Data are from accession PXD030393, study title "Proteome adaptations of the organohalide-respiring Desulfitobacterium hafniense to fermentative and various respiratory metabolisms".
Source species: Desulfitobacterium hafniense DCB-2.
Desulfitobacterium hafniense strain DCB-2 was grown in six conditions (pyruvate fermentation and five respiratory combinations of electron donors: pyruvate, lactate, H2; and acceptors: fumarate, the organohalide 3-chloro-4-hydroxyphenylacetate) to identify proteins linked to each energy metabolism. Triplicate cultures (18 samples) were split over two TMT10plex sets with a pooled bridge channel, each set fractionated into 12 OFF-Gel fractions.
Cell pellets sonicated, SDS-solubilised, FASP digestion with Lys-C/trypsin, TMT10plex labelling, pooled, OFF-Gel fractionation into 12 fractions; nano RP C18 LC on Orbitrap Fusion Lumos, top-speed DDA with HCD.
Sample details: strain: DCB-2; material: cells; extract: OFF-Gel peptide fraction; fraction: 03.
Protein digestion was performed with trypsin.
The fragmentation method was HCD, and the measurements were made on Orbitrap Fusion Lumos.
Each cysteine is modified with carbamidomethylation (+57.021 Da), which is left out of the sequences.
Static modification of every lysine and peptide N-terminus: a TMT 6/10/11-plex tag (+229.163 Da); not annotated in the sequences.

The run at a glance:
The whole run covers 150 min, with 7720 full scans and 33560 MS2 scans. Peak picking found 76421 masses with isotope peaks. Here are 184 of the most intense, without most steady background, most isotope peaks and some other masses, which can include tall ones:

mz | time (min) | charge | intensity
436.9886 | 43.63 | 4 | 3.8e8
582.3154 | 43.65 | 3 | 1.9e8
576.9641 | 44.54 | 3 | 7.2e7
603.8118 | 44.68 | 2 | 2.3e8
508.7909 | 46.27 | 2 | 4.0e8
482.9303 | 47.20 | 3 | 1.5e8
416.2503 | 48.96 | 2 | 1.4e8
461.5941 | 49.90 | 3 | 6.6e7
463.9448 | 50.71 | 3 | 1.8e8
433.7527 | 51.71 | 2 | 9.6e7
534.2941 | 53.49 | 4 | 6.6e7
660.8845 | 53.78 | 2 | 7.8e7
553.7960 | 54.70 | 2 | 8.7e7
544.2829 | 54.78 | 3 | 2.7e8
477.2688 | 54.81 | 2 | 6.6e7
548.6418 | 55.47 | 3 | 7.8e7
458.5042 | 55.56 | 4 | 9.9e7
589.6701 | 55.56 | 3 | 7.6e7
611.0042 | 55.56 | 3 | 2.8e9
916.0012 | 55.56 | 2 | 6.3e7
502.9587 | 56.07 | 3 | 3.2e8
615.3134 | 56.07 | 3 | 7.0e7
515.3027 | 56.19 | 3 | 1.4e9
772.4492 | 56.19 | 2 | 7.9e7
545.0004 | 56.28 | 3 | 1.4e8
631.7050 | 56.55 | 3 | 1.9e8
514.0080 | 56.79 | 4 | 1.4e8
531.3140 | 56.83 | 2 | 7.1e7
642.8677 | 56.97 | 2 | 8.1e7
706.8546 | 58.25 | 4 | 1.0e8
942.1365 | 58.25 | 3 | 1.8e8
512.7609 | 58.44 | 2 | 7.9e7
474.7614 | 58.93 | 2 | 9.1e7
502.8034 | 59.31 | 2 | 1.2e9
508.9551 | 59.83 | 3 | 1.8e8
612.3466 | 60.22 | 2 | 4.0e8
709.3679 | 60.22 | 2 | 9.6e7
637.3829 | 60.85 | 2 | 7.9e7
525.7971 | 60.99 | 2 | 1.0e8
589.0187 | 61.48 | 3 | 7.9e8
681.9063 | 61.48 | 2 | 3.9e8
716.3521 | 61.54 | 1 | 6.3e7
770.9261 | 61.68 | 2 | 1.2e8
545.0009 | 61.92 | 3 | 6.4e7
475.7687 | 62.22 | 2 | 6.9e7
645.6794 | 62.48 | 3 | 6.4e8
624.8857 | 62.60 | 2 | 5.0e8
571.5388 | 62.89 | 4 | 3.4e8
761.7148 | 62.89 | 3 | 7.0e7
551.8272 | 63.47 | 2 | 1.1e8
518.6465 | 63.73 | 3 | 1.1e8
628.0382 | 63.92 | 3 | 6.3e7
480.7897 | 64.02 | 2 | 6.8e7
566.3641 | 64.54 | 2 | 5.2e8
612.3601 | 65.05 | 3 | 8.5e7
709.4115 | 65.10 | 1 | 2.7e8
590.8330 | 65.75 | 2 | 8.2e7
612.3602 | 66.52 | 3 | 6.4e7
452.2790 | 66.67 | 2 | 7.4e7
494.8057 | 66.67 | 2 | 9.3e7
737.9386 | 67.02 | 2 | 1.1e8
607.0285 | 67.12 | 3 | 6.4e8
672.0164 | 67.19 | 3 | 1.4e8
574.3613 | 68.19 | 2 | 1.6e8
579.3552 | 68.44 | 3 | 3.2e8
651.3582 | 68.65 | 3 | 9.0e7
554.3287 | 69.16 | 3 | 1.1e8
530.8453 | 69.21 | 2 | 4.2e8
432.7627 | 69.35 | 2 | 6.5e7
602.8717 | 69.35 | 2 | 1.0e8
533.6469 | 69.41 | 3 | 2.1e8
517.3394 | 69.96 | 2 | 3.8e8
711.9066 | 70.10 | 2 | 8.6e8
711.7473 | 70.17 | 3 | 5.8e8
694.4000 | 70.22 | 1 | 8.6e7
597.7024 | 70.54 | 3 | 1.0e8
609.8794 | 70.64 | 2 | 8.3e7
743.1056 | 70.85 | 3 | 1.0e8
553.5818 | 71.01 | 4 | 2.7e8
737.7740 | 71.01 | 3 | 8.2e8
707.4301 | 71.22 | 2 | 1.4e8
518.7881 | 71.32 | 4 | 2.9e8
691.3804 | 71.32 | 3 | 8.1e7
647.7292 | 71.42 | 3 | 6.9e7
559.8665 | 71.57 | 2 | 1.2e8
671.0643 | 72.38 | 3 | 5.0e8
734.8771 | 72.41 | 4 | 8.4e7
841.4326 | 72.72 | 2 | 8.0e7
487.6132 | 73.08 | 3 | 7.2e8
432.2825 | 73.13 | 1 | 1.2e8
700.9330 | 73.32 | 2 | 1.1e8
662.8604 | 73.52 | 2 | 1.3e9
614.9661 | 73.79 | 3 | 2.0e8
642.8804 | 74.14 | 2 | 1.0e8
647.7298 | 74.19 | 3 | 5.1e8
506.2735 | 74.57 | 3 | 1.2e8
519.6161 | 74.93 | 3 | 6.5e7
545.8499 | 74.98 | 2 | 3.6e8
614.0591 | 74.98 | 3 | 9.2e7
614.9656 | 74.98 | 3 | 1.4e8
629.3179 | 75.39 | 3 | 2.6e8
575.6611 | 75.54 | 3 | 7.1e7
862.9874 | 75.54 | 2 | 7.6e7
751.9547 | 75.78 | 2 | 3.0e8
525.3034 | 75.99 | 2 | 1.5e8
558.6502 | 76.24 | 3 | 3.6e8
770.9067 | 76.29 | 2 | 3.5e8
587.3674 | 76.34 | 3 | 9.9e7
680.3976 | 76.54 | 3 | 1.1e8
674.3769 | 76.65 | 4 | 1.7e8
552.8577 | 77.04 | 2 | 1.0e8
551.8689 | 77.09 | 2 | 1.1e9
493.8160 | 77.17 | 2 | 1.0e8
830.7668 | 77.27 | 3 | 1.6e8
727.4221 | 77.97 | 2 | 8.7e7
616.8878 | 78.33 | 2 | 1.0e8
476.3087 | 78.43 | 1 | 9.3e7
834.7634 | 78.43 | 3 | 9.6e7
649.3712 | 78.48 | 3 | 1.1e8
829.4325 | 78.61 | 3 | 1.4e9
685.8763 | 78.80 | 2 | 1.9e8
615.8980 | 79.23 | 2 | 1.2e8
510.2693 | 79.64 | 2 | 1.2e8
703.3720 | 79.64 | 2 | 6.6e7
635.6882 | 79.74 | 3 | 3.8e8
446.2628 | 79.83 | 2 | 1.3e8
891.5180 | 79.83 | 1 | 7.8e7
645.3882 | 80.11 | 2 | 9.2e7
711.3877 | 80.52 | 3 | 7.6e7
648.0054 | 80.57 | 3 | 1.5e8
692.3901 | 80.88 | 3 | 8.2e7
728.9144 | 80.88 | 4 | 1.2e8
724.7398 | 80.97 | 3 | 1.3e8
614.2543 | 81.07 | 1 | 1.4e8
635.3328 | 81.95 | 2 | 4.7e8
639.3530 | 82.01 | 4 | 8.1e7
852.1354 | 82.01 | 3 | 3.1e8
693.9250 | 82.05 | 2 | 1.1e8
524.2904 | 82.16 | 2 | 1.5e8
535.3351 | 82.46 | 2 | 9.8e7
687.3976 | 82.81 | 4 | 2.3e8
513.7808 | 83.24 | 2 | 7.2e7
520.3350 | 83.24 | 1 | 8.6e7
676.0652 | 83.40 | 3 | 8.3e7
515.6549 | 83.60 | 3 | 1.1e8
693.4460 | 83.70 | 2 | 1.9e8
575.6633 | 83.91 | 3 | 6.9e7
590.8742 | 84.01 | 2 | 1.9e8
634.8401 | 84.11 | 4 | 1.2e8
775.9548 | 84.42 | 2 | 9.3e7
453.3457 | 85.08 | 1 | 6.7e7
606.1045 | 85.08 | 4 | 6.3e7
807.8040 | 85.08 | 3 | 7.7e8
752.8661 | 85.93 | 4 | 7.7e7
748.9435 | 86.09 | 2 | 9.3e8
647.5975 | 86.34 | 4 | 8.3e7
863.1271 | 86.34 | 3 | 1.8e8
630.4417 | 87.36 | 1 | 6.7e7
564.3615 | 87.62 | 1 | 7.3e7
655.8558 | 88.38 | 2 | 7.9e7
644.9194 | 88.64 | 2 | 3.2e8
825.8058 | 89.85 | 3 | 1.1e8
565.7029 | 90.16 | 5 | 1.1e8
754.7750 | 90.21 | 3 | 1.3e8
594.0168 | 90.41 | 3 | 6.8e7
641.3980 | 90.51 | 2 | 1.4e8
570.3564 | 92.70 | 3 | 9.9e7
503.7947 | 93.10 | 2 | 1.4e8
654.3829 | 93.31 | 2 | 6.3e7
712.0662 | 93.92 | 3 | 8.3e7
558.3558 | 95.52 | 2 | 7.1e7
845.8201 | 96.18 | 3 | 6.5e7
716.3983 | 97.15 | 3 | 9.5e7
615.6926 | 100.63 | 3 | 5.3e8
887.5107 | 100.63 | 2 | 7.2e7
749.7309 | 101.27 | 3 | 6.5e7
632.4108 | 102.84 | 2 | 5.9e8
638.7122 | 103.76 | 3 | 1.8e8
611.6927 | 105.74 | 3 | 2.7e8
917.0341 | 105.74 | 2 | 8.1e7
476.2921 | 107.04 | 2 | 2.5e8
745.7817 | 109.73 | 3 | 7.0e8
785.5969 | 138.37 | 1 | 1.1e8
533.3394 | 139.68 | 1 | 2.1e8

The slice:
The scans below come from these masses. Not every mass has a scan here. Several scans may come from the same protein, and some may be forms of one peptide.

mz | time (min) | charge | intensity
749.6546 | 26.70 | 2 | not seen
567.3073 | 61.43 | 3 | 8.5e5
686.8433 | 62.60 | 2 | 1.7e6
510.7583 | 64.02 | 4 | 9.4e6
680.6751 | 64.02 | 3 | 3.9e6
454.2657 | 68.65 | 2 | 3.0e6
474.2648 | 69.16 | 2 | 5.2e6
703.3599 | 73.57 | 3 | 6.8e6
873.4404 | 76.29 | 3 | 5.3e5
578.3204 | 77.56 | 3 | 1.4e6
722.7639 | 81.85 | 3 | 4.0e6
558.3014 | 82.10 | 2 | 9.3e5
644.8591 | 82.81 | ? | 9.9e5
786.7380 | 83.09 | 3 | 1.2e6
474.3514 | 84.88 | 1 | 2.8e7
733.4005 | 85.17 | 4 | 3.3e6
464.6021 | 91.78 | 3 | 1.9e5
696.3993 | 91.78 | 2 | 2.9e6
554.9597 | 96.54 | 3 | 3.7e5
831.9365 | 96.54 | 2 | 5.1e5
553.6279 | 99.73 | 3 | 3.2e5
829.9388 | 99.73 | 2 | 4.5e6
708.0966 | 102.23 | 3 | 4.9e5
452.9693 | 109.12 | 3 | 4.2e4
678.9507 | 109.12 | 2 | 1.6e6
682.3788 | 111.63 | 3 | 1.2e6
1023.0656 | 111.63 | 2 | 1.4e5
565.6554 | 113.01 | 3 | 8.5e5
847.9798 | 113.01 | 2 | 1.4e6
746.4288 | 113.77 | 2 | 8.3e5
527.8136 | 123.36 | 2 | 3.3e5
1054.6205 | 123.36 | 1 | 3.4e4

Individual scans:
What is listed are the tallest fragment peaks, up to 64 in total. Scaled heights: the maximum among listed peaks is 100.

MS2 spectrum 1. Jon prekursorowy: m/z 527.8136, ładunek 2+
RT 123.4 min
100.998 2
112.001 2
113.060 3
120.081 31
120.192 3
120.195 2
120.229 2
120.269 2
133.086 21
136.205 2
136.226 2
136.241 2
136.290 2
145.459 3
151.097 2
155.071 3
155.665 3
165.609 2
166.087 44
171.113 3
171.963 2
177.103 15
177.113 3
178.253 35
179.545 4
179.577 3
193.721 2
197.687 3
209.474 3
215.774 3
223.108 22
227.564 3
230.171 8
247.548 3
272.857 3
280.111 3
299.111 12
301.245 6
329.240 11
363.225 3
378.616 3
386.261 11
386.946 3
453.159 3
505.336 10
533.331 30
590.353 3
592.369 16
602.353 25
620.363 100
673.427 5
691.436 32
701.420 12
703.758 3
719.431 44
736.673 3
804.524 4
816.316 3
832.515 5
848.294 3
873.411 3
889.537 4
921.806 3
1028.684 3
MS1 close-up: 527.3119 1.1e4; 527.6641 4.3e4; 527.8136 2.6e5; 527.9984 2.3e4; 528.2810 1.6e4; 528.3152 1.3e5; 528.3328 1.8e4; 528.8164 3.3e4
ID: VGFSVIGF
Confidence in the match: 0.99
From: Nucleotide sugar dehydrogenase (Dhaf_4504, B8FWK7)
Annotation:
166.087 → y1
223.108 → y2
329.240 → b1
386.261 → b2
533.331 → b3
620.363 → b4
719.431 → b5
832.515 → b6
889.537 → b7
602.353 → b4-H2O
701.420 → b5-H2O
301.245 → a1
505.336 → a3
592.369 → a4
691.436 → a5
804.524 → a6
171.113 → int(IG)
120.081 → imm(F)
230.171 → cleaved tag

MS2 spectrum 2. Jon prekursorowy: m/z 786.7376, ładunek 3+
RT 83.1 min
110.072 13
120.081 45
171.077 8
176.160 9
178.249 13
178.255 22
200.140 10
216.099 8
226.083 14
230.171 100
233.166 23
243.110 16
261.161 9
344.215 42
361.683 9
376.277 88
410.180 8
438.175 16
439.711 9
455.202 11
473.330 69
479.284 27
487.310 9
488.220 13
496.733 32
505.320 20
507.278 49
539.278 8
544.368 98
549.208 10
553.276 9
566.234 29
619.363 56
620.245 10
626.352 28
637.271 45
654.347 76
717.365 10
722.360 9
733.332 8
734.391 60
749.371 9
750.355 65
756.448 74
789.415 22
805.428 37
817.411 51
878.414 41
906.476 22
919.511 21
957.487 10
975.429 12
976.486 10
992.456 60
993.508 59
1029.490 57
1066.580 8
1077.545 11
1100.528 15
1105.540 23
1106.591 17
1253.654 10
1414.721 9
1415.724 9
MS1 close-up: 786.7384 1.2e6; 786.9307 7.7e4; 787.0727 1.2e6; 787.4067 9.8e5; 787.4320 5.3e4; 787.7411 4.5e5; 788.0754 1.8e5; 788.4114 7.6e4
ID: no reliable match
Seems to contain ions of: NYFYPDAPK/2 at m/z 786.93, with y1 376.277, y2 473.330, b2 507.278, y3 544.368, b3 654.347, y5 756.448, b4 817.411, y6 919.511, b6 1029.490, y7 1066.580, b7 1100.528

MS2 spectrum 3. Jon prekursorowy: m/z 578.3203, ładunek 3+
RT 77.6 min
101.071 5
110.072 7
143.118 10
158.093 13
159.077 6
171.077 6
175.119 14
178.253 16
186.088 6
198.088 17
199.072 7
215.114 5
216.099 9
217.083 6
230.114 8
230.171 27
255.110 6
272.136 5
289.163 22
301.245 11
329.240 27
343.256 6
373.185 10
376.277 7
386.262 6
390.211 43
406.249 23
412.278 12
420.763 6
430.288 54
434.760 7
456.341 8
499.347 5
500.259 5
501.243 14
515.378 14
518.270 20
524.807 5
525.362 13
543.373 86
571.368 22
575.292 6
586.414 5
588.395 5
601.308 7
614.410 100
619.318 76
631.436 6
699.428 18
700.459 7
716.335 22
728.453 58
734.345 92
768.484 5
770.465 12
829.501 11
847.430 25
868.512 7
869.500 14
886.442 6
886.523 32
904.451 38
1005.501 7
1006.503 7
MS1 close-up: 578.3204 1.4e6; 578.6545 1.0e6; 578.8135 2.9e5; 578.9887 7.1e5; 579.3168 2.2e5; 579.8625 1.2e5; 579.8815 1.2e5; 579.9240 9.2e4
ID: VTLANTGLDTQTGGR
Confidence in the match: 0.99
From: Glucose-1-phosphate cytidylyltransferase (Dhaf_4187, B8FTV2)
Annotation:
175.119 → y1
289.163 → y3
390.211 → y4
518.270 → y5
619.318 → y6
734.345 → y7
847.430 → y8
904.451 → y9
1005.501 → y10
329.240 → b1
430.288 → b2
543.373 → b3
614.410 → b4
728.453 → b5
829.501 → b6
886.523 → b7
158.093 → y1-NH3
215.114 → y2-NH3
272.136 → y3-NH3
373.185 → y4-NH3
500.259 → y5-H2O
501.243 → y5-NH3
601.308 → y6-H2O
716.335 → y7-H2O
886.442 → y9-H2O
412.278 → b2-H2O
525.362 → b3-H2O
868.512 → b7-H2O
869.500 → b7-NH3
301.245 → a1
515.378 → a3
586.414 → a4
700.459 → a5
159.077 → int(TG)
186.088 → int(AN)
198.088 → int(NT-H2O)
199.072 → int(DT-H2O)
216.099 → int(NT)
217.083 → int(DT)
230.114 → int(TQ)
101.071 → imm(Q)
230.171 → cleaved tag
1006.503 → y10+i

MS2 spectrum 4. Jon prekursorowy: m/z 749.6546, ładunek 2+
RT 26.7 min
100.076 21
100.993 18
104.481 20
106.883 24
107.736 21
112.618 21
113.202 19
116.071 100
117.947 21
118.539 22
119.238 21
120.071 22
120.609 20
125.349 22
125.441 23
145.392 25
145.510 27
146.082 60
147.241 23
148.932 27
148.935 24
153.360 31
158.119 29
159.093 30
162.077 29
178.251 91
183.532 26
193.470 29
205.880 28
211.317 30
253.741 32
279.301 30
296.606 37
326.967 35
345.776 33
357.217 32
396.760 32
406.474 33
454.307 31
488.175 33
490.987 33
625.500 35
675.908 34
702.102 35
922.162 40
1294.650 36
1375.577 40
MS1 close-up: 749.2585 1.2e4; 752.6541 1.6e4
ID: none found

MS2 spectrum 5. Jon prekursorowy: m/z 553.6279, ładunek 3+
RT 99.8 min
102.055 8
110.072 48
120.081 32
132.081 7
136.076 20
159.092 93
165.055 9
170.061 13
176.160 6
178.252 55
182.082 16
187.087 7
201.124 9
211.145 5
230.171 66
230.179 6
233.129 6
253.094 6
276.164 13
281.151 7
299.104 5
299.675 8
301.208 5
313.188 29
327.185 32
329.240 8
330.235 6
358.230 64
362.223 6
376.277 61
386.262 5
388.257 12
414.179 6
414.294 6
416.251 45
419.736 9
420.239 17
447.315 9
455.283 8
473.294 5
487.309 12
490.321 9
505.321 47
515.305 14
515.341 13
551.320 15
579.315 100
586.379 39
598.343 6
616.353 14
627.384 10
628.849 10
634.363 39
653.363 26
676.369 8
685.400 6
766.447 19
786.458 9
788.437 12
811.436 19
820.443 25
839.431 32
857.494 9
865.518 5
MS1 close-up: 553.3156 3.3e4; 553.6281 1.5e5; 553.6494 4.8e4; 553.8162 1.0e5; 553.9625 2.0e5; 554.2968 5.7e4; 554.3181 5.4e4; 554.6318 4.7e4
ID: WYPYWEEK
Confidence in the match: 0.99
From: Valine--tRNA ligase (valS, B8FVG4)
Annotation:
376.277 → y1
505.321 → y2
634.363 → y3
820.443 → y4
416.251 → b1
579.315 → b2
676.369 → b3
839.431 → b4
487.309 → y2-H2O
616.353 → y3-H2O
388.257 → a1
551.320 → a2
811.436 → a4
102.055 → imm(E)
136.076 → imm(Y)
159.092 → imm(W)
230.171 → cleaved tag

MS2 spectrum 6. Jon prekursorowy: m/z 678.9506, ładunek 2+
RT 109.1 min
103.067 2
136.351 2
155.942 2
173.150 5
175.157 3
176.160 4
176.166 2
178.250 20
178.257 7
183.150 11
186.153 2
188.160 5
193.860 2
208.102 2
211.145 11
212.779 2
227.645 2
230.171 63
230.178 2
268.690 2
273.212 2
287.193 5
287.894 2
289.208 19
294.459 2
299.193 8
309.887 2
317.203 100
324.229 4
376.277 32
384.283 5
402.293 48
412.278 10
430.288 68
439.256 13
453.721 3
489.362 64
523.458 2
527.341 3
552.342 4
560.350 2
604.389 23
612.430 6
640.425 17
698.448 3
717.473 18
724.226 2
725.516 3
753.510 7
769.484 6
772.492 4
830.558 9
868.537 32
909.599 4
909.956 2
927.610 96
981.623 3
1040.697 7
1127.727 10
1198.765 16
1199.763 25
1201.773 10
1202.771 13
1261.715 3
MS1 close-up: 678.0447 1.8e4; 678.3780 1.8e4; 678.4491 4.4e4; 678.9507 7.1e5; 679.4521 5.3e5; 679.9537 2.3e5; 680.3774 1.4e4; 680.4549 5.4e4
ID: SIPLLDLK
Confidence in the match: 0.99
From: Glutamine--scyllo-inositol transaminase (Dhaf_4493, B8FWJ6)
Annotation:
376.277 → y1
489.362 → y2
604.389 → y3
717.473 → y4
830.558 → y5
927.610 → y6
1040.697 → y7
317.203 → b1
430.288 → b2
527.341 → b3
640.425 → b4
753.510 → b5
868.537 → b6
981.623 → b7
909.599 → y6-H2O
412.278 → b2-H2O
289.208 → a1
402.293 → a2
612.430 → a4
725.516 → a5
183.150 → int(IP-CO)
211.145 → int(IP)
324.229 → int(IPL)
439.256 → int(PLLD)
552.342 → int(PLLDL)
230.171 → cleaved tag

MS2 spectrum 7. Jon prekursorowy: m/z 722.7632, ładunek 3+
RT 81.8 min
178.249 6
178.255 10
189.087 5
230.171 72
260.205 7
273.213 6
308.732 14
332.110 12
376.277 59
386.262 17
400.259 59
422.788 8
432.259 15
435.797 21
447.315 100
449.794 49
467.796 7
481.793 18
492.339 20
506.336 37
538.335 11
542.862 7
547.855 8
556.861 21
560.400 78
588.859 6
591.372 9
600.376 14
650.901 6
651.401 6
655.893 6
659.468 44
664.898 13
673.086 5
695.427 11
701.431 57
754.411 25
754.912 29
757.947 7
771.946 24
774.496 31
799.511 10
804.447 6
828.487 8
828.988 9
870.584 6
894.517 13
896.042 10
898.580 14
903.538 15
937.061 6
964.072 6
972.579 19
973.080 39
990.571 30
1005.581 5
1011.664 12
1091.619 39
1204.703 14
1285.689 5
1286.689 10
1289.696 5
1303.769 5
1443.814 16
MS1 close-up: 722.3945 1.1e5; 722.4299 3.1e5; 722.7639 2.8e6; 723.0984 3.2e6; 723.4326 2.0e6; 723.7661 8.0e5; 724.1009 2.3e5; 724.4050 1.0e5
ID: M[Oxidation]KEVITSEDVLAK
Confidence in the match: 0.99
From: Nucleotide sugar dehydrogenase (Dhaf_4504, B8FWK7)
Annotation:
376.277 → y1
447.315 → y2
560.400 → y3
659.468 → y4
774.496 → y5
903.538 → y6
990.571 → y7
1091.619 → y8
1204.703 → y9
1303.769 → y10
432.259 → b3(2+)
481.793 → b4(2+)
538.335 → b5(2+)
588.859 → b6(2+)
754.411 → b9(2+)
799.511 → b3-CH4SO
898.580 → b4-CH4SO
1011.664 → b5-CH4SO
1443.814 → b9-CH4SO
701.431 → precursor-CH4SO(3+)
332.110 → int(SED)
230.171 → cleaved tag
754.912 → b9(2+)+i

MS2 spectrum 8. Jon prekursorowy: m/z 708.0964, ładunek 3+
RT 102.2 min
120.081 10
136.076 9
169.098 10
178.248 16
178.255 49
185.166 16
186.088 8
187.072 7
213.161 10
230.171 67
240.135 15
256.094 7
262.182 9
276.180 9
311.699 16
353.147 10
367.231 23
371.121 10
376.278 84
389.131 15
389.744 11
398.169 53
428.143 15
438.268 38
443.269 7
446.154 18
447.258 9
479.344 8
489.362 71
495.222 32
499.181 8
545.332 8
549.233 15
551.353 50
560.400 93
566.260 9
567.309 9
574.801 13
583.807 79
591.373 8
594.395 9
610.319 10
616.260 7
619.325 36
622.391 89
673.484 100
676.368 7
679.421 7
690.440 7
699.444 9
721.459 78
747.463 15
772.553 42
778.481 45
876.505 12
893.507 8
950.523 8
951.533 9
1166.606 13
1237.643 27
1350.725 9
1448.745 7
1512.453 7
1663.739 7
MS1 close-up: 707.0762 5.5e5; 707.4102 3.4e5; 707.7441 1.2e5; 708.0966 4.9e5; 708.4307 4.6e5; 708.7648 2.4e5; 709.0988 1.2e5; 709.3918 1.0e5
ID: HAIAVGN[Deamidated]GTDALVIALK
Confidence in the match: 0.99
From: Glutamine--scyllo-inositol transaminase (Dhaf_4493, B8FWJ6)
Annotation:
376.278 → y1
489.362 → y2
560.400 → y3
673.484 → y4
772.553 → y5
367.231 → b1
438.268 → b2
551.353 → b3
276.180 → b3(2+)
622.391 → b4
311.699 → b4(2+)
721.459 → b5
778.481 → b6
389.744 → b6(2+)
893.507 → b7
447.258 → b7(2+)
950.523 → b8
1166.606 → b10
583.807 → b10(2+)
1237.643 → b11
619.325 → b11(2+)
1350.725 → b12
574.801 → b10-H2O(2+)
610.319 → b11-H2O(2+)
594.395 → a4
185.166 → int(LV-CO)
187.072 → int(DA)
213.161 → int(LV)
389.131 → int(N[Deamidated]GTD)
230.171 → cleaved tag
951.533 → b8+i

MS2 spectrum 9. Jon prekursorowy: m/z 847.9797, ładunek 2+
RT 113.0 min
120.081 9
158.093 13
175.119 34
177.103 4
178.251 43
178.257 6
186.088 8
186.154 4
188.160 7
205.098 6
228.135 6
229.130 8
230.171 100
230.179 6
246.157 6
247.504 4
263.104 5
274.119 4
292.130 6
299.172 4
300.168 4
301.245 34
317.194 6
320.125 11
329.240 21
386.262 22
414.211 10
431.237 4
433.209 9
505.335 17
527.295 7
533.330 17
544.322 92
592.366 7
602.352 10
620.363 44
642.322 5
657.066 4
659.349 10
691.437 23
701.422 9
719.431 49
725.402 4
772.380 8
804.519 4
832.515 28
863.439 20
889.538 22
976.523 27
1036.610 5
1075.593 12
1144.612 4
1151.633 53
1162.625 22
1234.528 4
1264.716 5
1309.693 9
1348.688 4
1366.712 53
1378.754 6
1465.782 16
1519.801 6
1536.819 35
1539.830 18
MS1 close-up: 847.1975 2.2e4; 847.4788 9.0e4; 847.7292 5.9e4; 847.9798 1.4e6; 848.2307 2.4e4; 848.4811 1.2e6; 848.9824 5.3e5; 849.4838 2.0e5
Compared with scan 1, the neutral mass is about 640.33 Da heavier. The peaks in common include scan 1's b1, b2, b3, b4, b5, b6 and b7. Moved by the same mass: scan 1's y2 to 863.439 (y8 here).
ID: VGFSVIGFDINAAR
Confidence in the match: 0.99
From: Nucleotide sugar dehydrogenase (Dhaf_4504, B8FWK7)
Annotation:
175.119 → y1
246.157 → y2
317.194 → y3
431.237 → y4
544.322 → y5
659.349 → y6
863.439 → y8
976.523 → y9
1075.593 → y10
1162.625 → y11
1309.693 → y12
1366.712 → y13
329.240 → b1
386.262 → b2
533.330 → b3
620.363 → b4
719.431 → b5
832.515 → b6
889.538 → b7
1036.610 → b8
1151.633 → b9
1264.716 → b10
1378.754 → b11
158.093 → y1-NH3
229.130 → y2-NH3
300.168 → y3-NH3
414.211 → y4-NH3
527.295 → y5-NH3
642.322 → y6-NH3
1144.612 → y11-H2O
602.352 → b4-H2O
701.422 → b5-H2O
301.245 → a1
505.335 → a3
592.366 → a4
691.437 → a5
804.519 → a6
177.103 → int(GF-CO)
186.088 → int(NA)
205.098 → int(GF)
228.135 → int(IN)
263.104 → int(FD)
274.119 → int(GFS-H2O)
292.130 → int(GFS)
299.172 → int(INA)
320.125 → int(GFD)
433.209 → int(IGFD)
120.081 → imm(F)
230.171 → cleaved tag

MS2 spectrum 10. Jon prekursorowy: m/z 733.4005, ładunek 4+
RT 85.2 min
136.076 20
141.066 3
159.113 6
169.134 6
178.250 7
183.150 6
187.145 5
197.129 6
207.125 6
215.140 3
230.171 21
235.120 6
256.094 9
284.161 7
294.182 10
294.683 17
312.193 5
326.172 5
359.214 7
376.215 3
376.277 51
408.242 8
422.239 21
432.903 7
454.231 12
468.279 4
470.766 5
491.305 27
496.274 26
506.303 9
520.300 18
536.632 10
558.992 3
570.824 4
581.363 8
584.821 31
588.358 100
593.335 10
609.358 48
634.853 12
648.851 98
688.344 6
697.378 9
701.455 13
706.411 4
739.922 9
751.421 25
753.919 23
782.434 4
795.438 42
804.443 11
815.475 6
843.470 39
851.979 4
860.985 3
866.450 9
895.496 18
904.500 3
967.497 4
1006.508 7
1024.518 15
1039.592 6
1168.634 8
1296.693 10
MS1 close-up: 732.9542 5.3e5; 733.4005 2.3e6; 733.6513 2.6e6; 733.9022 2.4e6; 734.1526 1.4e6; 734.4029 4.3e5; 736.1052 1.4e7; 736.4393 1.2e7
ID: EHIPHPVEQPLTLSVGTDYPDK
Confidence in the match: 0.99
From: Uncharacterized protein (Dhaf_0589, B8FV09)
Annotation:
376.277 → y1
491.305 → y2
588.358 → y3
294.683 → y3(2+)
751.421 → y4
376.215 → y4(2+)
866.450 → y5
967.497 → y6
1024.518 → y7
359.214 → b1
496.274 → b2
609.358 → b3
706.411 → b4
843.470 → b5
422.239 → b5(2+)
470.766 → b6(2+)
1039.592 → b7
520.300 → b7(2+)
1168.634 → b8
584.821 → b8(2+)
1296.693 → b9
648.851 → b9(2+)
432.903 → b9(3+)
697.378 → b10(2+)
753.919 → b11(2+)
804.443 → b12(2+)
536.632 → b12(3+)
860.985 → b13(2+)
904.500 → b14(2+)
1006.508 → y7-H2O
795.438 → b12-H2O(2+)
851.979 → b13-H2O(2+)
895.496 → b14-H2O(2+)
468.279 → a2
581.363 → a3
815.475 → a5
169.134 → int(PV-CO)
187.145 → int(LT-CO)
197.129 → int(PV)
207.125 → int(PH-CO)
215.140 → int(LT)
235.120 → int(PH)
294.182 → int(PLT-H2O)
312.193 → int(PLT)
326.172 → int(PVE)
454.231 → int(PVEQ)
688.344 → int(PHPVEQ)
136.076 → imm(Y)
230.171 → cleaved tag

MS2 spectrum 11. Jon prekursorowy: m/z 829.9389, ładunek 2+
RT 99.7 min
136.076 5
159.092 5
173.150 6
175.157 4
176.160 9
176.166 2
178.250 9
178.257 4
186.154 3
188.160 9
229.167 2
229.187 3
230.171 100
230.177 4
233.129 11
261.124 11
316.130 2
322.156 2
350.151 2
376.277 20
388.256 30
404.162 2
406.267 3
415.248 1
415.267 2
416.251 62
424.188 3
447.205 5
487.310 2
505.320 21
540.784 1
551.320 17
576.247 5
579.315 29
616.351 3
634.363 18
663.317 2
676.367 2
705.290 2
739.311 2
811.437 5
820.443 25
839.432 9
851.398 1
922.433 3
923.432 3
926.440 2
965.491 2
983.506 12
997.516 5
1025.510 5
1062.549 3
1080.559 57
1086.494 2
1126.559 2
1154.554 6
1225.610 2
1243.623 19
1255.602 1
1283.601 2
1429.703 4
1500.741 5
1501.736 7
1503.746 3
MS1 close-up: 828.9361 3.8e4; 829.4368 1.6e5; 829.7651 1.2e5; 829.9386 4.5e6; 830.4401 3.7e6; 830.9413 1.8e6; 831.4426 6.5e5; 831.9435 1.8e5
The same neutral mass as scan 5, at another charge and at about the same time. Recurring here: scan 5's b1, b2, b3, b4, y1, y2, y3 and y4.
ID: WYPYWEEK
Confidence in the match: 0.99
From: Valine--tRNA ligase (valS, B8FVG4)
Annotation:
376.277 → y1
505.320 → y2
634.363 → y3
820.443 → y4
983.506 → y5
1080.559 → y6
540.784 → y6(2+)
1243.623 → y7
416.251 → b1
579.315 → b2
676.367 → b3
839.432 → b4
1025.510 → b5
1154.554 → b6
1283.601 → b7
487.310 → y2-H2O
616.351 → y3-H2O
965.491 → y5-H2O
1062.549 → y6-H2O
1225.610 → y7-H2O
388.256 → a1
551.320 → a2
811.437 → a4
997.516 → a5
1126.559 → a6
1255.602 → a7
233.129 → int(YP-CO)
261.124 → int(YP)
316.130 → int(WE)
322.156 → int(YW-CO)
350.151 → int(YW)
424.188 → int(YPY)
447.205 → int(PYW)
576.247 → int(PYWE)
705.290 → int(PYWEE)
136.076 → imm(Y)
159.092 → imm(W)
230.171 → cleaved tag

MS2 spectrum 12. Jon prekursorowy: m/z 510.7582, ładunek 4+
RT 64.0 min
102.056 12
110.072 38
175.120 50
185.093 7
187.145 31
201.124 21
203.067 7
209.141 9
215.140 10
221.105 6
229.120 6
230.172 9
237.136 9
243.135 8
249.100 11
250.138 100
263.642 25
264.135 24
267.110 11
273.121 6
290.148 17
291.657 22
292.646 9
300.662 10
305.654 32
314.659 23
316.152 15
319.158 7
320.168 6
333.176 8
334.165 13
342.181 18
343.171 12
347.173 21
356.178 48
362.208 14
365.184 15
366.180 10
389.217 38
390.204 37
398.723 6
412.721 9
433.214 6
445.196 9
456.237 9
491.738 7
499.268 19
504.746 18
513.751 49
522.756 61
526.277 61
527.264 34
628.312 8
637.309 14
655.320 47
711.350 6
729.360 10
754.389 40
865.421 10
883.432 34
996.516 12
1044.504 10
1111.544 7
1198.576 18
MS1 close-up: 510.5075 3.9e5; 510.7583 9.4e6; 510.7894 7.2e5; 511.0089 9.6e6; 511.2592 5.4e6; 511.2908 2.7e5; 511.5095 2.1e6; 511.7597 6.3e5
ID: CHTTISDIEVEHVDR
Confidence in the match: 0.99
From: Valine--tRNA ligase (valS, B8FVG4)
Annotation:
175.120 → y1
290.148 → y2
389.217 → y3
526.277 → y4
263.642 → y4(2+)
655.320 → y5
754.389 → y6
883.432 → y7
996.516 → y8
1111.544 → y9
1198.576 → y10
390.204 → b1
527.264 → b2
264.135 → b2(2+)
628.312 → b3
314.659 → b3(2+)
729.360 → b4
365.184 → b4(2+)
1044.504 → b7
522.756 → b7(2+)
273.121 → y2-NH3
637.309 → y5-H2O
319.158 → y5-H2O(2+)
865.421 → y7-H2O
433.214 → y7-H2O(2+)
305.654 → b3-H2O(2+)
711.350 → b4-H2O
356.178 → b4-H2O(2+)
412.721 → b5-H2O(2+)
456.237 → b6-H2O(2+)
513.751 → b7-H2O(2+)
362.208 → a1
499.268 → a2
187.145 → int(TI-CO)
201.124 → int(IS)
203.067 → int(SD)
209.141 → int(HV-CO)
215.140 → int(TI)
229.120 → int(DI)
237.136 → int(HV)
243.135 → int(IE)
249.100 → int(EH-H2O)
267.110 → int(EH)
316.152 → int(ISD)
366.180 → int(VEH)
445.196 → int(SDIE)
102.056 → imm(E)
110.072 → imm(H)
230.172 → cleaved tag

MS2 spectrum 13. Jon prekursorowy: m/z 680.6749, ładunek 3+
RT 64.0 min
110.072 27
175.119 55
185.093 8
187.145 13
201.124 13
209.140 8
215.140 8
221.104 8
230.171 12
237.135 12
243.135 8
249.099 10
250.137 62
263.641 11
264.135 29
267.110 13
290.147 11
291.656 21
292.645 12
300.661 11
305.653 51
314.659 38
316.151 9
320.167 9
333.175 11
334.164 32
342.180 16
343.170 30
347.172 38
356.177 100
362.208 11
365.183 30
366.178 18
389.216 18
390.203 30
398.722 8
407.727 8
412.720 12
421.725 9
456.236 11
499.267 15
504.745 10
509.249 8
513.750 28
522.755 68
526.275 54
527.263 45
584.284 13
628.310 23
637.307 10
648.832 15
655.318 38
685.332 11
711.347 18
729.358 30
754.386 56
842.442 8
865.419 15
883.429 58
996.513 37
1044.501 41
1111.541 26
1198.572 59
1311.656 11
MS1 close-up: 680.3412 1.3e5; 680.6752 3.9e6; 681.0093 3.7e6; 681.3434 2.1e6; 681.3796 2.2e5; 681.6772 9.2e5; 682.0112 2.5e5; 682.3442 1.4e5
The same neutral mass as scan 12, in a different charge state and at about the same time. Recurring here: scan 12's y4, y4(2+), y5, y6, y7, y8, y9 and y10.
ID: CHTTISDIEVEHVDR
Confidence in the match: 0.99
From: Valine--tRNA ligase (valS, B8FVG4)
Annotation:
175.119 → y1
290.147 → y2
389.216 → y3
526.275 → y4
263.641 → y4(2+)
655.318 → y5
754.386 → y6
883.429 → y7
996.513 → y8
1111.541 → y9
1198.572 → y10
1311.656 → y11
390.203 → b1
527.263 → b2
264.135 → b2(2+)
628.310 → b3
314.659 → b3(2+)
729.358 → b4
365.183 → b4(2+)
842.442 → b5
421.725 → b5(2+)
1044.501 → b7
522.755 → b7(2+)
637.307 → y5-H2O
865.419 → y7-H2O
509.249 → b2-H2O
305.653 → b3-H2O(2+)
711.347 → b4-H2O
356.177 → b4-H2O(2+)
412.720 → b5-H2O(2+)
456.236 → b6-H2O(2+)
513.750 → b7-H2O(2+)
362.208 → a1
499.267 → a2
187.145 → int(TI-CO)
201.124 → int(IS)
209.140 → int(HV-CO)
215.140 → int(TI)
237.135 → int(HV)
243.135 → int(IE)
249.099 → int(EH-H2O)
267.110 → int(EH)
316.151 → int(ISD)
366.178 → int(VEH)
110.072 → imm(H)
230.171 → cleaved tag

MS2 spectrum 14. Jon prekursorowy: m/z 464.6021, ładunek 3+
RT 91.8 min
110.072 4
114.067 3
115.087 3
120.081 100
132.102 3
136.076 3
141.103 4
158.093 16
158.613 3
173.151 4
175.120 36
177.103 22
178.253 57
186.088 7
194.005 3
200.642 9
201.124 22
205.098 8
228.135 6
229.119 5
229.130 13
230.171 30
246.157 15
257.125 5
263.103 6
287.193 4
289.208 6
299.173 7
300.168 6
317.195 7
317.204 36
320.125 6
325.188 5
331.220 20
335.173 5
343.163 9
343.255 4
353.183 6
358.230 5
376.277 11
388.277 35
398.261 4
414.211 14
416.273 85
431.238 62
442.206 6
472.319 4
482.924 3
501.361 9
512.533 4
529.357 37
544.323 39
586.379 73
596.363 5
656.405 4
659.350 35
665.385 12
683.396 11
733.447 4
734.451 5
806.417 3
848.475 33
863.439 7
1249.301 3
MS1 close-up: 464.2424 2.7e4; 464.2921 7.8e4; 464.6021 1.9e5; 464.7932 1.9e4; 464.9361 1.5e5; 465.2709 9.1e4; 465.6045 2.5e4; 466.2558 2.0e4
Compared with scan 9, the neutral mass is about 303.16 Da lighter. Shared peaks include scan 9's y1, y2, y3, y4, y5, y6 and y8. Shifted by that mass: that scan's b4 to 317.204 (b1 here), b5 to 416.273 (b2 here), b6 to 529.357 (b3 here), b7 to 586.379 (b4 here), b8 to 733.447 (b5 here).
ID: SVIGFDINAAR
Confidence in the match: 0.99
From: Nucleotide sugar dehydrogenase (Dhaf_4504, B8FWK7)
Annotation:
175.120 → y1
246.157 → y2
317.195 → y3
431.238 → y4
544.323 → y5
659.350 → y6
806.417 → y7
863.439 → y8
317.204 → b1
416.273 → b2
529.357 → b3
586.379 → b4
733.447 → b5
848.475 → b6
158.093 → y1-NH3
229.130 → y2-NH3
300.168 → y3-NH3
414.211 → y4-NH3
398.261 → b2-H2O
289.208 → a1
388.277 → a2
501.361 → a3
177.103 → int(GF-CO)
186.088 → int(NA)
201.124 → int(DI-CO)
205.098 → int(GF)
228.135 → int(IN)
229.119 → int(DI)
257.125 → int(NAA)
263.103 → int(FD)
299.173 → int(INA)
320.125 → int(GFD)
343.163 → int(DIN)
120.081 → imm(F)
230.171 → cleaved tag

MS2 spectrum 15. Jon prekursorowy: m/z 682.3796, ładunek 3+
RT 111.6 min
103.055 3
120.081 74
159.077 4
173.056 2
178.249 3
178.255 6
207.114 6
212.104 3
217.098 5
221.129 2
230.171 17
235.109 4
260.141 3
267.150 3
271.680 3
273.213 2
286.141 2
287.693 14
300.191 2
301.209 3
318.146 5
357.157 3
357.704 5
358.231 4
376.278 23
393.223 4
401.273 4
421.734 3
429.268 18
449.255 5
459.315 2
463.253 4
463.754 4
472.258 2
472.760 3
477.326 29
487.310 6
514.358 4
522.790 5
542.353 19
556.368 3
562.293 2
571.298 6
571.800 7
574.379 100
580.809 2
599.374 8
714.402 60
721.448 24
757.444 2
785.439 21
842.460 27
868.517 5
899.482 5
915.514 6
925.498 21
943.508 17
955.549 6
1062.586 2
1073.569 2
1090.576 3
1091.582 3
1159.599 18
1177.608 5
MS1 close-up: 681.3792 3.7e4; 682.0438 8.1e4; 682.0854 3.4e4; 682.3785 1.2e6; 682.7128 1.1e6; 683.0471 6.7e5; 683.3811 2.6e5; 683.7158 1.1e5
ID: AGALGDAGTFSFFPTK
Confidence in the match: 0.99
From: Glutamine--scyllo-inositol transaminase (Dhaf_4493, B8FWJ6)
Annotation:
376.278 → y1
477.326 → y2
574.379 → y3
287.693 → y3(2+)
721.448 → y4
868.517 → y5
955.549 → y6
301.209 → b1
358.231 → b2
429.268 → b3
542.353 → b4
599.374 → b5
714.402 → b6
785.439 → b7
842.460 → b8
943.508 → b9
1090.576 → b10
1177.608 → b11
459.315 → y2-H2O
556.368 → y3-H2O
925.498 → b9-H2O
1159.599 → b11-H2O
273.213 → a1
401.273 → a3
514.358 → a4
757.444 → a7
915.514 → a9
1062.586 → a10
159.077 → int(GT)
173.056 → int(GD)
207.114 → int(FS-CO)
217.098 → int(FS-H2O)
235.109 → int(FS)
286.141 → int(LGD)
120.081 → imm(F)
230.171 → cleaved tag
1091.582 → b10+i

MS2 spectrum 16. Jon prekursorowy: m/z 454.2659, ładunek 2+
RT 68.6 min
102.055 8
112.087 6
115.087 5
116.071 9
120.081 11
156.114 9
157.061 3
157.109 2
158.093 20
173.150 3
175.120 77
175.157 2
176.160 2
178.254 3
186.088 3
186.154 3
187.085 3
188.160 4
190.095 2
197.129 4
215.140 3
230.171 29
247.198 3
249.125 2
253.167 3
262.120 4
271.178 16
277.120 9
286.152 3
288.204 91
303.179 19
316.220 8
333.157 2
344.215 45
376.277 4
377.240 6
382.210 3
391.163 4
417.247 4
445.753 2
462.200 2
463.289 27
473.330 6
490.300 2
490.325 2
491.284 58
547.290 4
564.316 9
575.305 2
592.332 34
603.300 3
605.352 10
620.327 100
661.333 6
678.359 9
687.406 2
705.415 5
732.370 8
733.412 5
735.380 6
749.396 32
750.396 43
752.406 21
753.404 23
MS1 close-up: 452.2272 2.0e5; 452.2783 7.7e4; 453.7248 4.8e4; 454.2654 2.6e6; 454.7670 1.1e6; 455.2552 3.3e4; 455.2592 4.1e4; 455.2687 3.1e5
ID: no reliable match

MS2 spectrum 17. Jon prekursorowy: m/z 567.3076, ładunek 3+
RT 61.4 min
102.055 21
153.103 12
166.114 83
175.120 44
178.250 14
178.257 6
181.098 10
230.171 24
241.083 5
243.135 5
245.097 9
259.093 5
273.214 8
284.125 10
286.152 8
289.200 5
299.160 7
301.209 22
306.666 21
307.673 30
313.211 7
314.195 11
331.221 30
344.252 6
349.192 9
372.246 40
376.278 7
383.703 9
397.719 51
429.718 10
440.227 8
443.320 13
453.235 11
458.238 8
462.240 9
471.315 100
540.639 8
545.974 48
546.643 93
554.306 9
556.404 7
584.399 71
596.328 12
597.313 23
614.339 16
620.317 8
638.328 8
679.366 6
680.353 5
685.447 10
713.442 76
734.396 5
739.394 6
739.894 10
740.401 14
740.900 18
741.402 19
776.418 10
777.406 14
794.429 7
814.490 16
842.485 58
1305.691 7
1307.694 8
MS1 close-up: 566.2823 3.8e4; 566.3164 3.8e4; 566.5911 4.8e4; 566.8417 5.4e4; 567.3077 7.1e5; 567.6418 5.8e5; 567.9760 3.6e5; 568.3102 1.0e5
ID: AAVIEEPM[Oxidation]PADRR
Confidence in the match: 0.99
From: Uncharacterized protein (Dhaf_0589, B8FV09)
Annotation:
175.120 → y1
331.221 → y2
166.114 → y2(2+)
614.339 → y5
307.673 → y5(2+)
429.718 → y7(2+)
301.209 → b1
372.246 → b2
471.315 → b3
584.399 → b4
713.442 → b5
842.485 → b6
313.211 → y2-H2O
314.195 → y2-NH3
596.328 → y5-H2O
597.313 → y5-NH3
299.160 → y5-NH3(2+)
794.429 → y7-CH4SO
397.719 → y7-CH4SO(2+)
1305.691 → b11-CH4SO
273.214 → a1
344.252 → a2
443.320 → a3
556.404 → a4
685.447 → a5
814.490 → a6
545.974 → precursor-CH4SO(3+)
241.083 → int(EE-H2O)
243.135 → int(IE)
245.097 → int(PM[Oxidation])
259.093 → int(EE)
284.125 → int(PAD)
440.227 → int(PADR)
102.055 → imm(E)
230.171 → cleaved tag

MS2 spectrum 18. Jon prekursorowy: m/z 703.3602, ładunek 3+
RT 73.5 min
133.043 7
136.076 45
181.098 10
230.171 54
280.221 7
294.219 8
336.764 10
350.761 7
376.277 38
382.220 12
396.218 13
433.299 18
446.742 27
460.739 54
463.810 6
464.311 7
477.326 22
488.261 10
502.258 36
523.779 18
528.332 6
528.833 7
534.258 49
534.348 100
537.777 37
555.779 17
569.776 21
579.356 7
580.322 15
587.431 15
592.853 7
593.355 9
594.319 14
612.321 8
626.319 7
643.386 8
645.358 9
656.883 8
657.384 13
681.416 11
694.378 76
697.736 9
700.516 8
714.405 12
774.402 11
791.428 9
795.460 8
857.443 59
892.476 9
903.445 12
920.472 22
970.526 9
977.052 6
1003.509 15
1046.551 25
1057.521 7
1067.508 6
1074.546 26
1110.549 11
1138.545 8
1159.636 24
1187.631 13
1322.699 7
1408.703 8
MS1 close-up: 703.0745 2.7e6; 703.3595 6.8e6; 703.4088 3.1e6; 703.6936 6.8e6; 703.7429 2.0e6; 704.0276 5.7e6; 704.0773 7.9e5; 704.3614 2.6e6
ID: RFEEEM[Oxidation]ALYCGTK
Confidence in the match: 0.99
From: Glutamine--scyllo-inositol transaminase (Dhaf_4493, B8FWJ6)
Annotation:
376.277 → y1
477.326 → y2
534.348 → y3
694.378 → y4
857.443 → y5
970.526 → y6
791.428 → b4
396.218 → b4(2+)
920.472 → b5
460.739 → b5(2+)
1067.508 → b6
534.258 → b6(2+)
1138.545 → b7
569.776 → b7(2+)
626.319 → b8(2+)
645.358 → b3-NH3
774.402 → b4-NH3
903.445 → b5-NH3
1003.509 → b6-CH4SO
1074.546 → b7-CH4SO
1187.631 → b8-CH4SO
892.476 → a5
1110.549 → a7
133.043 → imm(C(cam))
136.076 → imm(Y)
230.171 → cleaved tag

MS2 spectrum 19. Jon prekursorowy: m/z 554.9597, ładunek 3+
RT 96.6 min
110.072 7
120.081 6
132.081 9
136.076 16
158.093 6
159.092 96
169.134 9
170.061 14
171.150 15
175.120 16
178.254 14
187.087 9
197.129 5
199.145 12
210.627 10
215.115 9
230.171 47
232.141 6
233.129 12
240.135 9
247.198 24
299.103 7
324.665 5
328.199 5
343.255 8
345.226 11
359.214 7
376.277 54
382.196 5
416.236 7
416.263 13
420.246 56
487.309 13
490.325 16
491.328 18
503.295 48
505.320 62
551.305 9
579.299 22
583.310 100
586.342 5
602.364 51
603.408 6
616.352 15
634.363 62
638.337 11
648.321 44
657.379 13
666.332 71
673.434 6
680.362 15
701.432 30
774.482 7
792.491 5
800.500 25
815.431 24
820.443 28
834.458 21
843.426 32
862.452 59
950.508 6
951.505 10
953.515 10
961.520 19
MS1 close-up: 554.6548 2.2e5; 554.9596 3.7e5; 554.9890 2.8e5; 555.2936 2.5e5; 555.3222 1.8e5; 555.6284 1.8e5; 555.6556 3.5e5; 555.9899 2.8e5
Against scan 11, this peptide measures about 3.99 Da heavier. Recurring here: scan 11's y1, y2, y3 and y4. Shifted by that mass: that scan's b1 to 420.246, b2 to 583.310, b3 to 680.362, b4 to 843.426.
ID: W[Trp->Kynurenin]YPYWEEK
Confidence in the match: 0.90
From: Valine--tRNA ligase (valS, B8FVG4)
Annotation:
376.277 → y1
505.320 → y2
634.363 → y3
820.443 → y4
420.246 → b1
583.310 → b2
680.362 → b3
843.426 → b4
487.309 → y2-H2O
616.352 → y3-H2O
815.431 → a4
136.076 → imm(Y)
159.092 → imm(W)
230.171 → cleaved tag

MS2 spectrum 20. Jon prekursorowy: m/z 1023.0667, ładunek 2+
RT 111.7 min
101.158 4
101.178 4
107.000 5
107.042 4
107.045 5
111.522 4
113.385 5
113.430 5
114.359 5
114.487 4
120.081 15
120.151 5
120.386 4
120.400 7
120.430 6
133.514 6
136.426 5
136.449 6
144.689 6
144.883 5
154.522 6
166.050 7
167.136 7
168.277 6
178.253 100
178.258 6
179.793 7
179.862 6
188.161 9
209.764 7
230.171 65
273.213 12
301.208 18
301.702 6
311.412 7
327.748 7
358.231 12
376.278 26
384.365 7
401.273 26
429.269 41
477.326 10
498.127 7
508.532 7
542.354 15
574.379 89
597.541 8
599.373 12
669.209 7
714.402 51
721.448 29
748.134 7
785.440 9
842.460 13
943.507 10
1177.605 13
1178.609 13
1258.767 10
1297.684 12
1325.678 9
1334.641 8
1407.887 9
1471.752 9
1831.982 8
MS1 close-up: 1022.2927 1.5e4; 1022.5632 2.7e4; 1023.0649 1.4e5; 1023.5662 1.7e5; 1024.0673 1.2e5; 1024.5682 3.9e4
The same neutral mass as scan 15, at another charge and at about the same time. Shared peaks include that scan's b7, b8, b9, b11, y1, y2, y3 and y4.
ID: AGALGDAGTFSFFPTK
Confidence in the match: 0.99
From: Glutamine--scyllo-inositol transaminase (Dhaf_4493, B8FWJ6)
Annotation:
376.278 → y1
477.326 → y2
574.379 → y3
721.448 → y4
301.208 → b1
358.231 → b2
429.269 → b3
542.354 → b4
599.373 → b5
714.402 → b6
785.440 → b7
842.460 → b8
943.507 → b9
1177.605 → b11
1471.752 → b13
273.213 → a1
401.273 → a3
120.081 → imm(F)
230.171 → cleaved tag
1178.609 → b11+i

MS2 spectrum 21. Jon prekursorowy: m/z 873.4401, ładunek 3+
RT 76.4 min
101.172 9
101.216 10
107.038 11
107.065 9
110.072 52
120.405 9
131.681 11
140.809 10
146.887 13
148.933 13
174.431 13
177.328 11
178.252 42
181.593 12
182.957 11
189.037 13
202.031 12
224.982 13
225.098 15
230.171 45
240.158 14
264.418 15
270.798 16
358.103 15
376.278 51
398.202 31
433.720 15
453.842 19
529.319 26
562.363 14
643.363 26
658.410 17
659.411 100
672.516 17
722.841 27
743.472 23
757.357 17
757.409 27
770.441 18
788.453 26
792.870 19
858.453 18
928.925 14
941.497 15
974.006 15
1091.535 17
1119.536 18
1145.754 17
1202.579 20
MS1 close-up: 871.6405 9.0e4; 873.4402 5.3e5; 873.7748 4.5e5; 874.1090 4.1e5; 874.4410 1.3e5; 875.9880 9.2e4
ID: DLANNTTCTHSSAEVEPWK
Confidence in the match: 0.99
From: Glucose-1-phosphate cytidylyltransferase (Dhaf_4187, B8FTV2)
Annotation:
376.278 → y1
562.363 → y2
659.411 → y3
788.453 → y4
529.319 → b3
643.363 → b4
757.409 → b5
858.453 → b6
1119.536 → b8
722.841 → b11(2+)
770.441 → y4-H2O
941.497 → b7-H2O
1202.579 → b9-H2O
757.357 → b12-H2O(2+)
792.870 → b13-H2O(2+)
1091.535 → a8
225.098 → int(HS)
110.072 → imm(H)
230.171 → cleaved tag

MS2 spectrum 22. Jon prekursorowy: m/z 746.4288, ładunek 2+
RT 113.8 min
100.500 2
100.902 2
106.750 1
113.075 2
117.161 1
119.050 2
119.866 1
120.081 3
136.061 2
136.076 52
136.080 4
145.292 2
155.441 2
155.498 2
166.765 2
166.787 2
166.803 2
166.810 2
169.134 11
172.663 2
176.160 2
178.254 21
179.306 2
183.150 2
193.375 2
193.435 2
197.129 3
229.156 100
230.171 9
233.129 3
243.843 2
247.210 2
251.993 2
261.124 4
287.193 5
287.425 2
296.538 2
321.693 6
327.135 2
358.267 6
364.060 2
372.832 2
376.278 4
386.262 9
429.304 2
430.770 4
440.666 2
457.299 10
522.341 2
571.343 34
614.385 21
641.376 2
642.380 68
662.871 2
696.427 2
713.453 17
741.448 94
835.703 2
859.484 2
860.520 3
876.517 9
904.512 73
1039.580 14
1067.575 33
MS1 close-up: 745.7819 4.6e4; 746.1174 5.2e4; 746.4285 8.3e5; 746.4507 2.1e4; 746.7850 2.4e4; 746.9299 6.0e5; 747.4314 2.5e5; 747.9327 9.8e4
ID: GVANAVYYPVPL
Confidence in the match: 0.99
From: Glutamine--scyllo-inositol transaminase (Dhaf_4493, B8FWJ6)
Annotation:
229.156 → y2
287.193 → b1
386.262 → b2
457.299 → b3
571.343 → b4
642.380 → b5
741.448 → b6
904.512 → b7
1067.575 → b8
358.267 → a2
429.304 → a3
614.385 → a5
713.453 → a6
876.517 → a7
1039.580 → a8
169.134 → int(PV-CO)
197.129 → int(PV)
233.129 → int(YP-CO)
261.124 → int(YP)
327.135 → int(YY)
136.076 → imm(Y)
230.171 → cleaved tag

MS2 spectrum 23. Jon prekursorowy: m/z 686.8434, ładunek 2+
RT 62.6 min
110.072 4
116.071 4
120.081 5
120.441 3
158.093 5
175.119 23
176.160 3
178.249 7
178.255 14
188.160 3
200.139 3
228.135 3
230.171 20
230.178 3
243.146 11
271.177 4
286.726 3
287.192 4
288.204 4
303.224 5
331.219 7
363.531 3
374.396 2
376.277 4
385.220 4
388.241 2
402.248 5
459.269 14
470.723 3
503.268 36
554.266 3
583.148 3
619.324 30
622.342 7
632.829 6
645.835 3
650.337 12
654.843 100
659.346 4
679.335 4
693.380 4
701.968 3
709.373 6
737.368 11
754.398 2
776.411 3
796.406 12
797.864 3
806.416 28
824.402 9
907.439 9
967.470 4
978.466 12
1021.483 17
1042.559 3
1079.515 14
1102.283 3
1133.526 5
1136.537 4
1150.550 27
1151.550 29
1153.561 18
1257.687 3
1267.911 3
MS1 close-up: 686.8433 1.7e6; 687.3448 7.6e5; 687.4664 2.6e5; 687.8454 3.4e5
ID: unidentified

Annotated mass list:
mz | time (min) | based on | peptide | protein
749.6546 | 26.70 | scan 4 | no label | -
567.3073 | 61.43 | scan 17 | AAVIEEPM[Oxidation]PADRR | Uncharacterized protein (B8FV09)
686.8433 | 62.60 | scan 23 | no label | -
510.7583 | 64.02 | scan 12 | CHTTISDIEVEHVDR | valS
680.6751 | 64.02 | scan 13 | CHTTISDIEVEHVDR | valS
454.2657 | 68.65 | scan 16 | no label | -
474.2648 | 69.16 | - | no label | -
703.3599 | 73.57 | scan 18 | RFEEEM[Oxidation]ALYCGTK | Glutamine--scyllo-inositol transaminase (B8FWJ6)
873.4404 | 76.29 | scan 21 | DLANNTTCTHSSAEVEPWK | Glucose-1-phosphate cytidylyltransferase (B8FTV2)
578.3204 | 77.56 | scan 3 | VTLANTGLDTQTGGR | Glucose-1-phosphate cytidylyltransferase (B8FTV2)
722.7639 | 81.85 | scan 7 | M[Oxidation]KEVITSEDVLAK | Nucleotide sugar dehydrogenase (B8FWK7)
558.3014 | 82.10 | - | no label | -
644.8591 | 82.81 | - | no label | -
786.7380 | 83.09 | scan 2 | no label | -
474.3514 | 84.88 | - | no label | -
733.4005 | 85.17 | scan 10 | EHIPHPVEQPLTLSVGTDYPDK | Uncharacterized protein (B8FV09)
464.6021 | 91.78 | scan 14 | SVIGFDINAAR | Nucleotide sugar dehydrogenase (B8FWK7)
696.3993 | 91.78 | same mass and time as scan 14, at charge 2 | SVIGFDINAAR | Nucleotide sugar dehydrogenase (B8FWK7)
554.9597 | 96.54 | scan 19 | W[Trp->Kynurenin]YPYWEEK | valS
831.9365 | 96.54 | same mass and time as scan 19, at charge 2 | W[Trp->Kynurenin]YPYWEEK | valS
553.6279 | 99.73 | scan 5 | WYPYWEEK | valS
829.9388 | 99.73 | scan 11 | WYPYWEEK | valS
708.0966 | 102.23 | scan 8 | HAIAVGN[Deamidated]GTDALVIALK | Glutamine--scyllo-inositol transaminase (B8FWJ6)
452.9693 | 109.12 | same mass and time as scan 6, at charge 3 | SIPLLDLK | Glutamine--scyllo-inositol transaminase (B8FWJ6)
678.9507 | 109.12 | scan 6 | SIPLLDLK | Glutamine--scyllo-inositol transaminase (B8FWJ6)
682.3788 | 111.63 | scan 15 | AGALGDAGTFSFFPTK | Glutamine--scyllo-inositol transaminase (B8FWJ6)
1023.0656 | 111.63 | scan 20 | AGALGDAGTFSFFPTK | Glutamine--scyllo-inositol transaminase (B8FWJ6)
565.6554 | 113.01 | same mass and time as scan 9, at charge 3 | VGFSVIGFDINAAR | Nucleotide sugar dehydrogenase (B8FWK7)
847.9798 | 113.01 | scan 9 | VGFSVIGFDINAAR | Nucleotide sugar dehydrogenase (B8FWK7)
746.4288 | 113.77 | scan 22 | GVANAVYYPVPL | Glutamine--scyllo-inositol transaminase (B8FWJ6)
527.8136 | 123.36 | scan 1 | VGFSVIGF | Nucleotide sugar dehydrogenase (B8FWK7)
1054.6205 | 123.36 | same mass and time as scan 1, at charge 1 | VGFSVIGF | Nucleotide sugar dehydrogenase (B8FWK7)

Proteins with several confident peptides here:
- Scans 1, 7, 9 and 14: 4 peptides of Nucleotide sugar dehydrogenase (Dhaf_4504, B8FWK7). These scans cover residues 4-16 and 48-61 of its 451 residues.
- Scans 3 and 21: 2 peptides of Glucose-1-phosphate cytidylyltransferase (Dhaf_4187, B8FTV2). These scans cover residues 77-110 of its 258 residues.
- Scans 5, 11, 12, 13 and 19: 2 peptides of Valine--tRNA ligase (valS, B8FVG4). These scans cover residues 20-27 and 184-198 of its 881 residues.
- Scans 6, 8, 15, 18, 20 and 22: 5 peptides of Glutamine--scyllo-inositol transaminase (Dhaf_4493, B8FWJ6). These scans cover residues 2-9, 40-69, 171-186 and 307-318 of its 370 residues.
- Scans 10 and 17: 2 peptides of Uncharacterized protein (Dhaf_0589, B8FV09). These scans cover residues 176-197 and 315-327 of its 347 residues.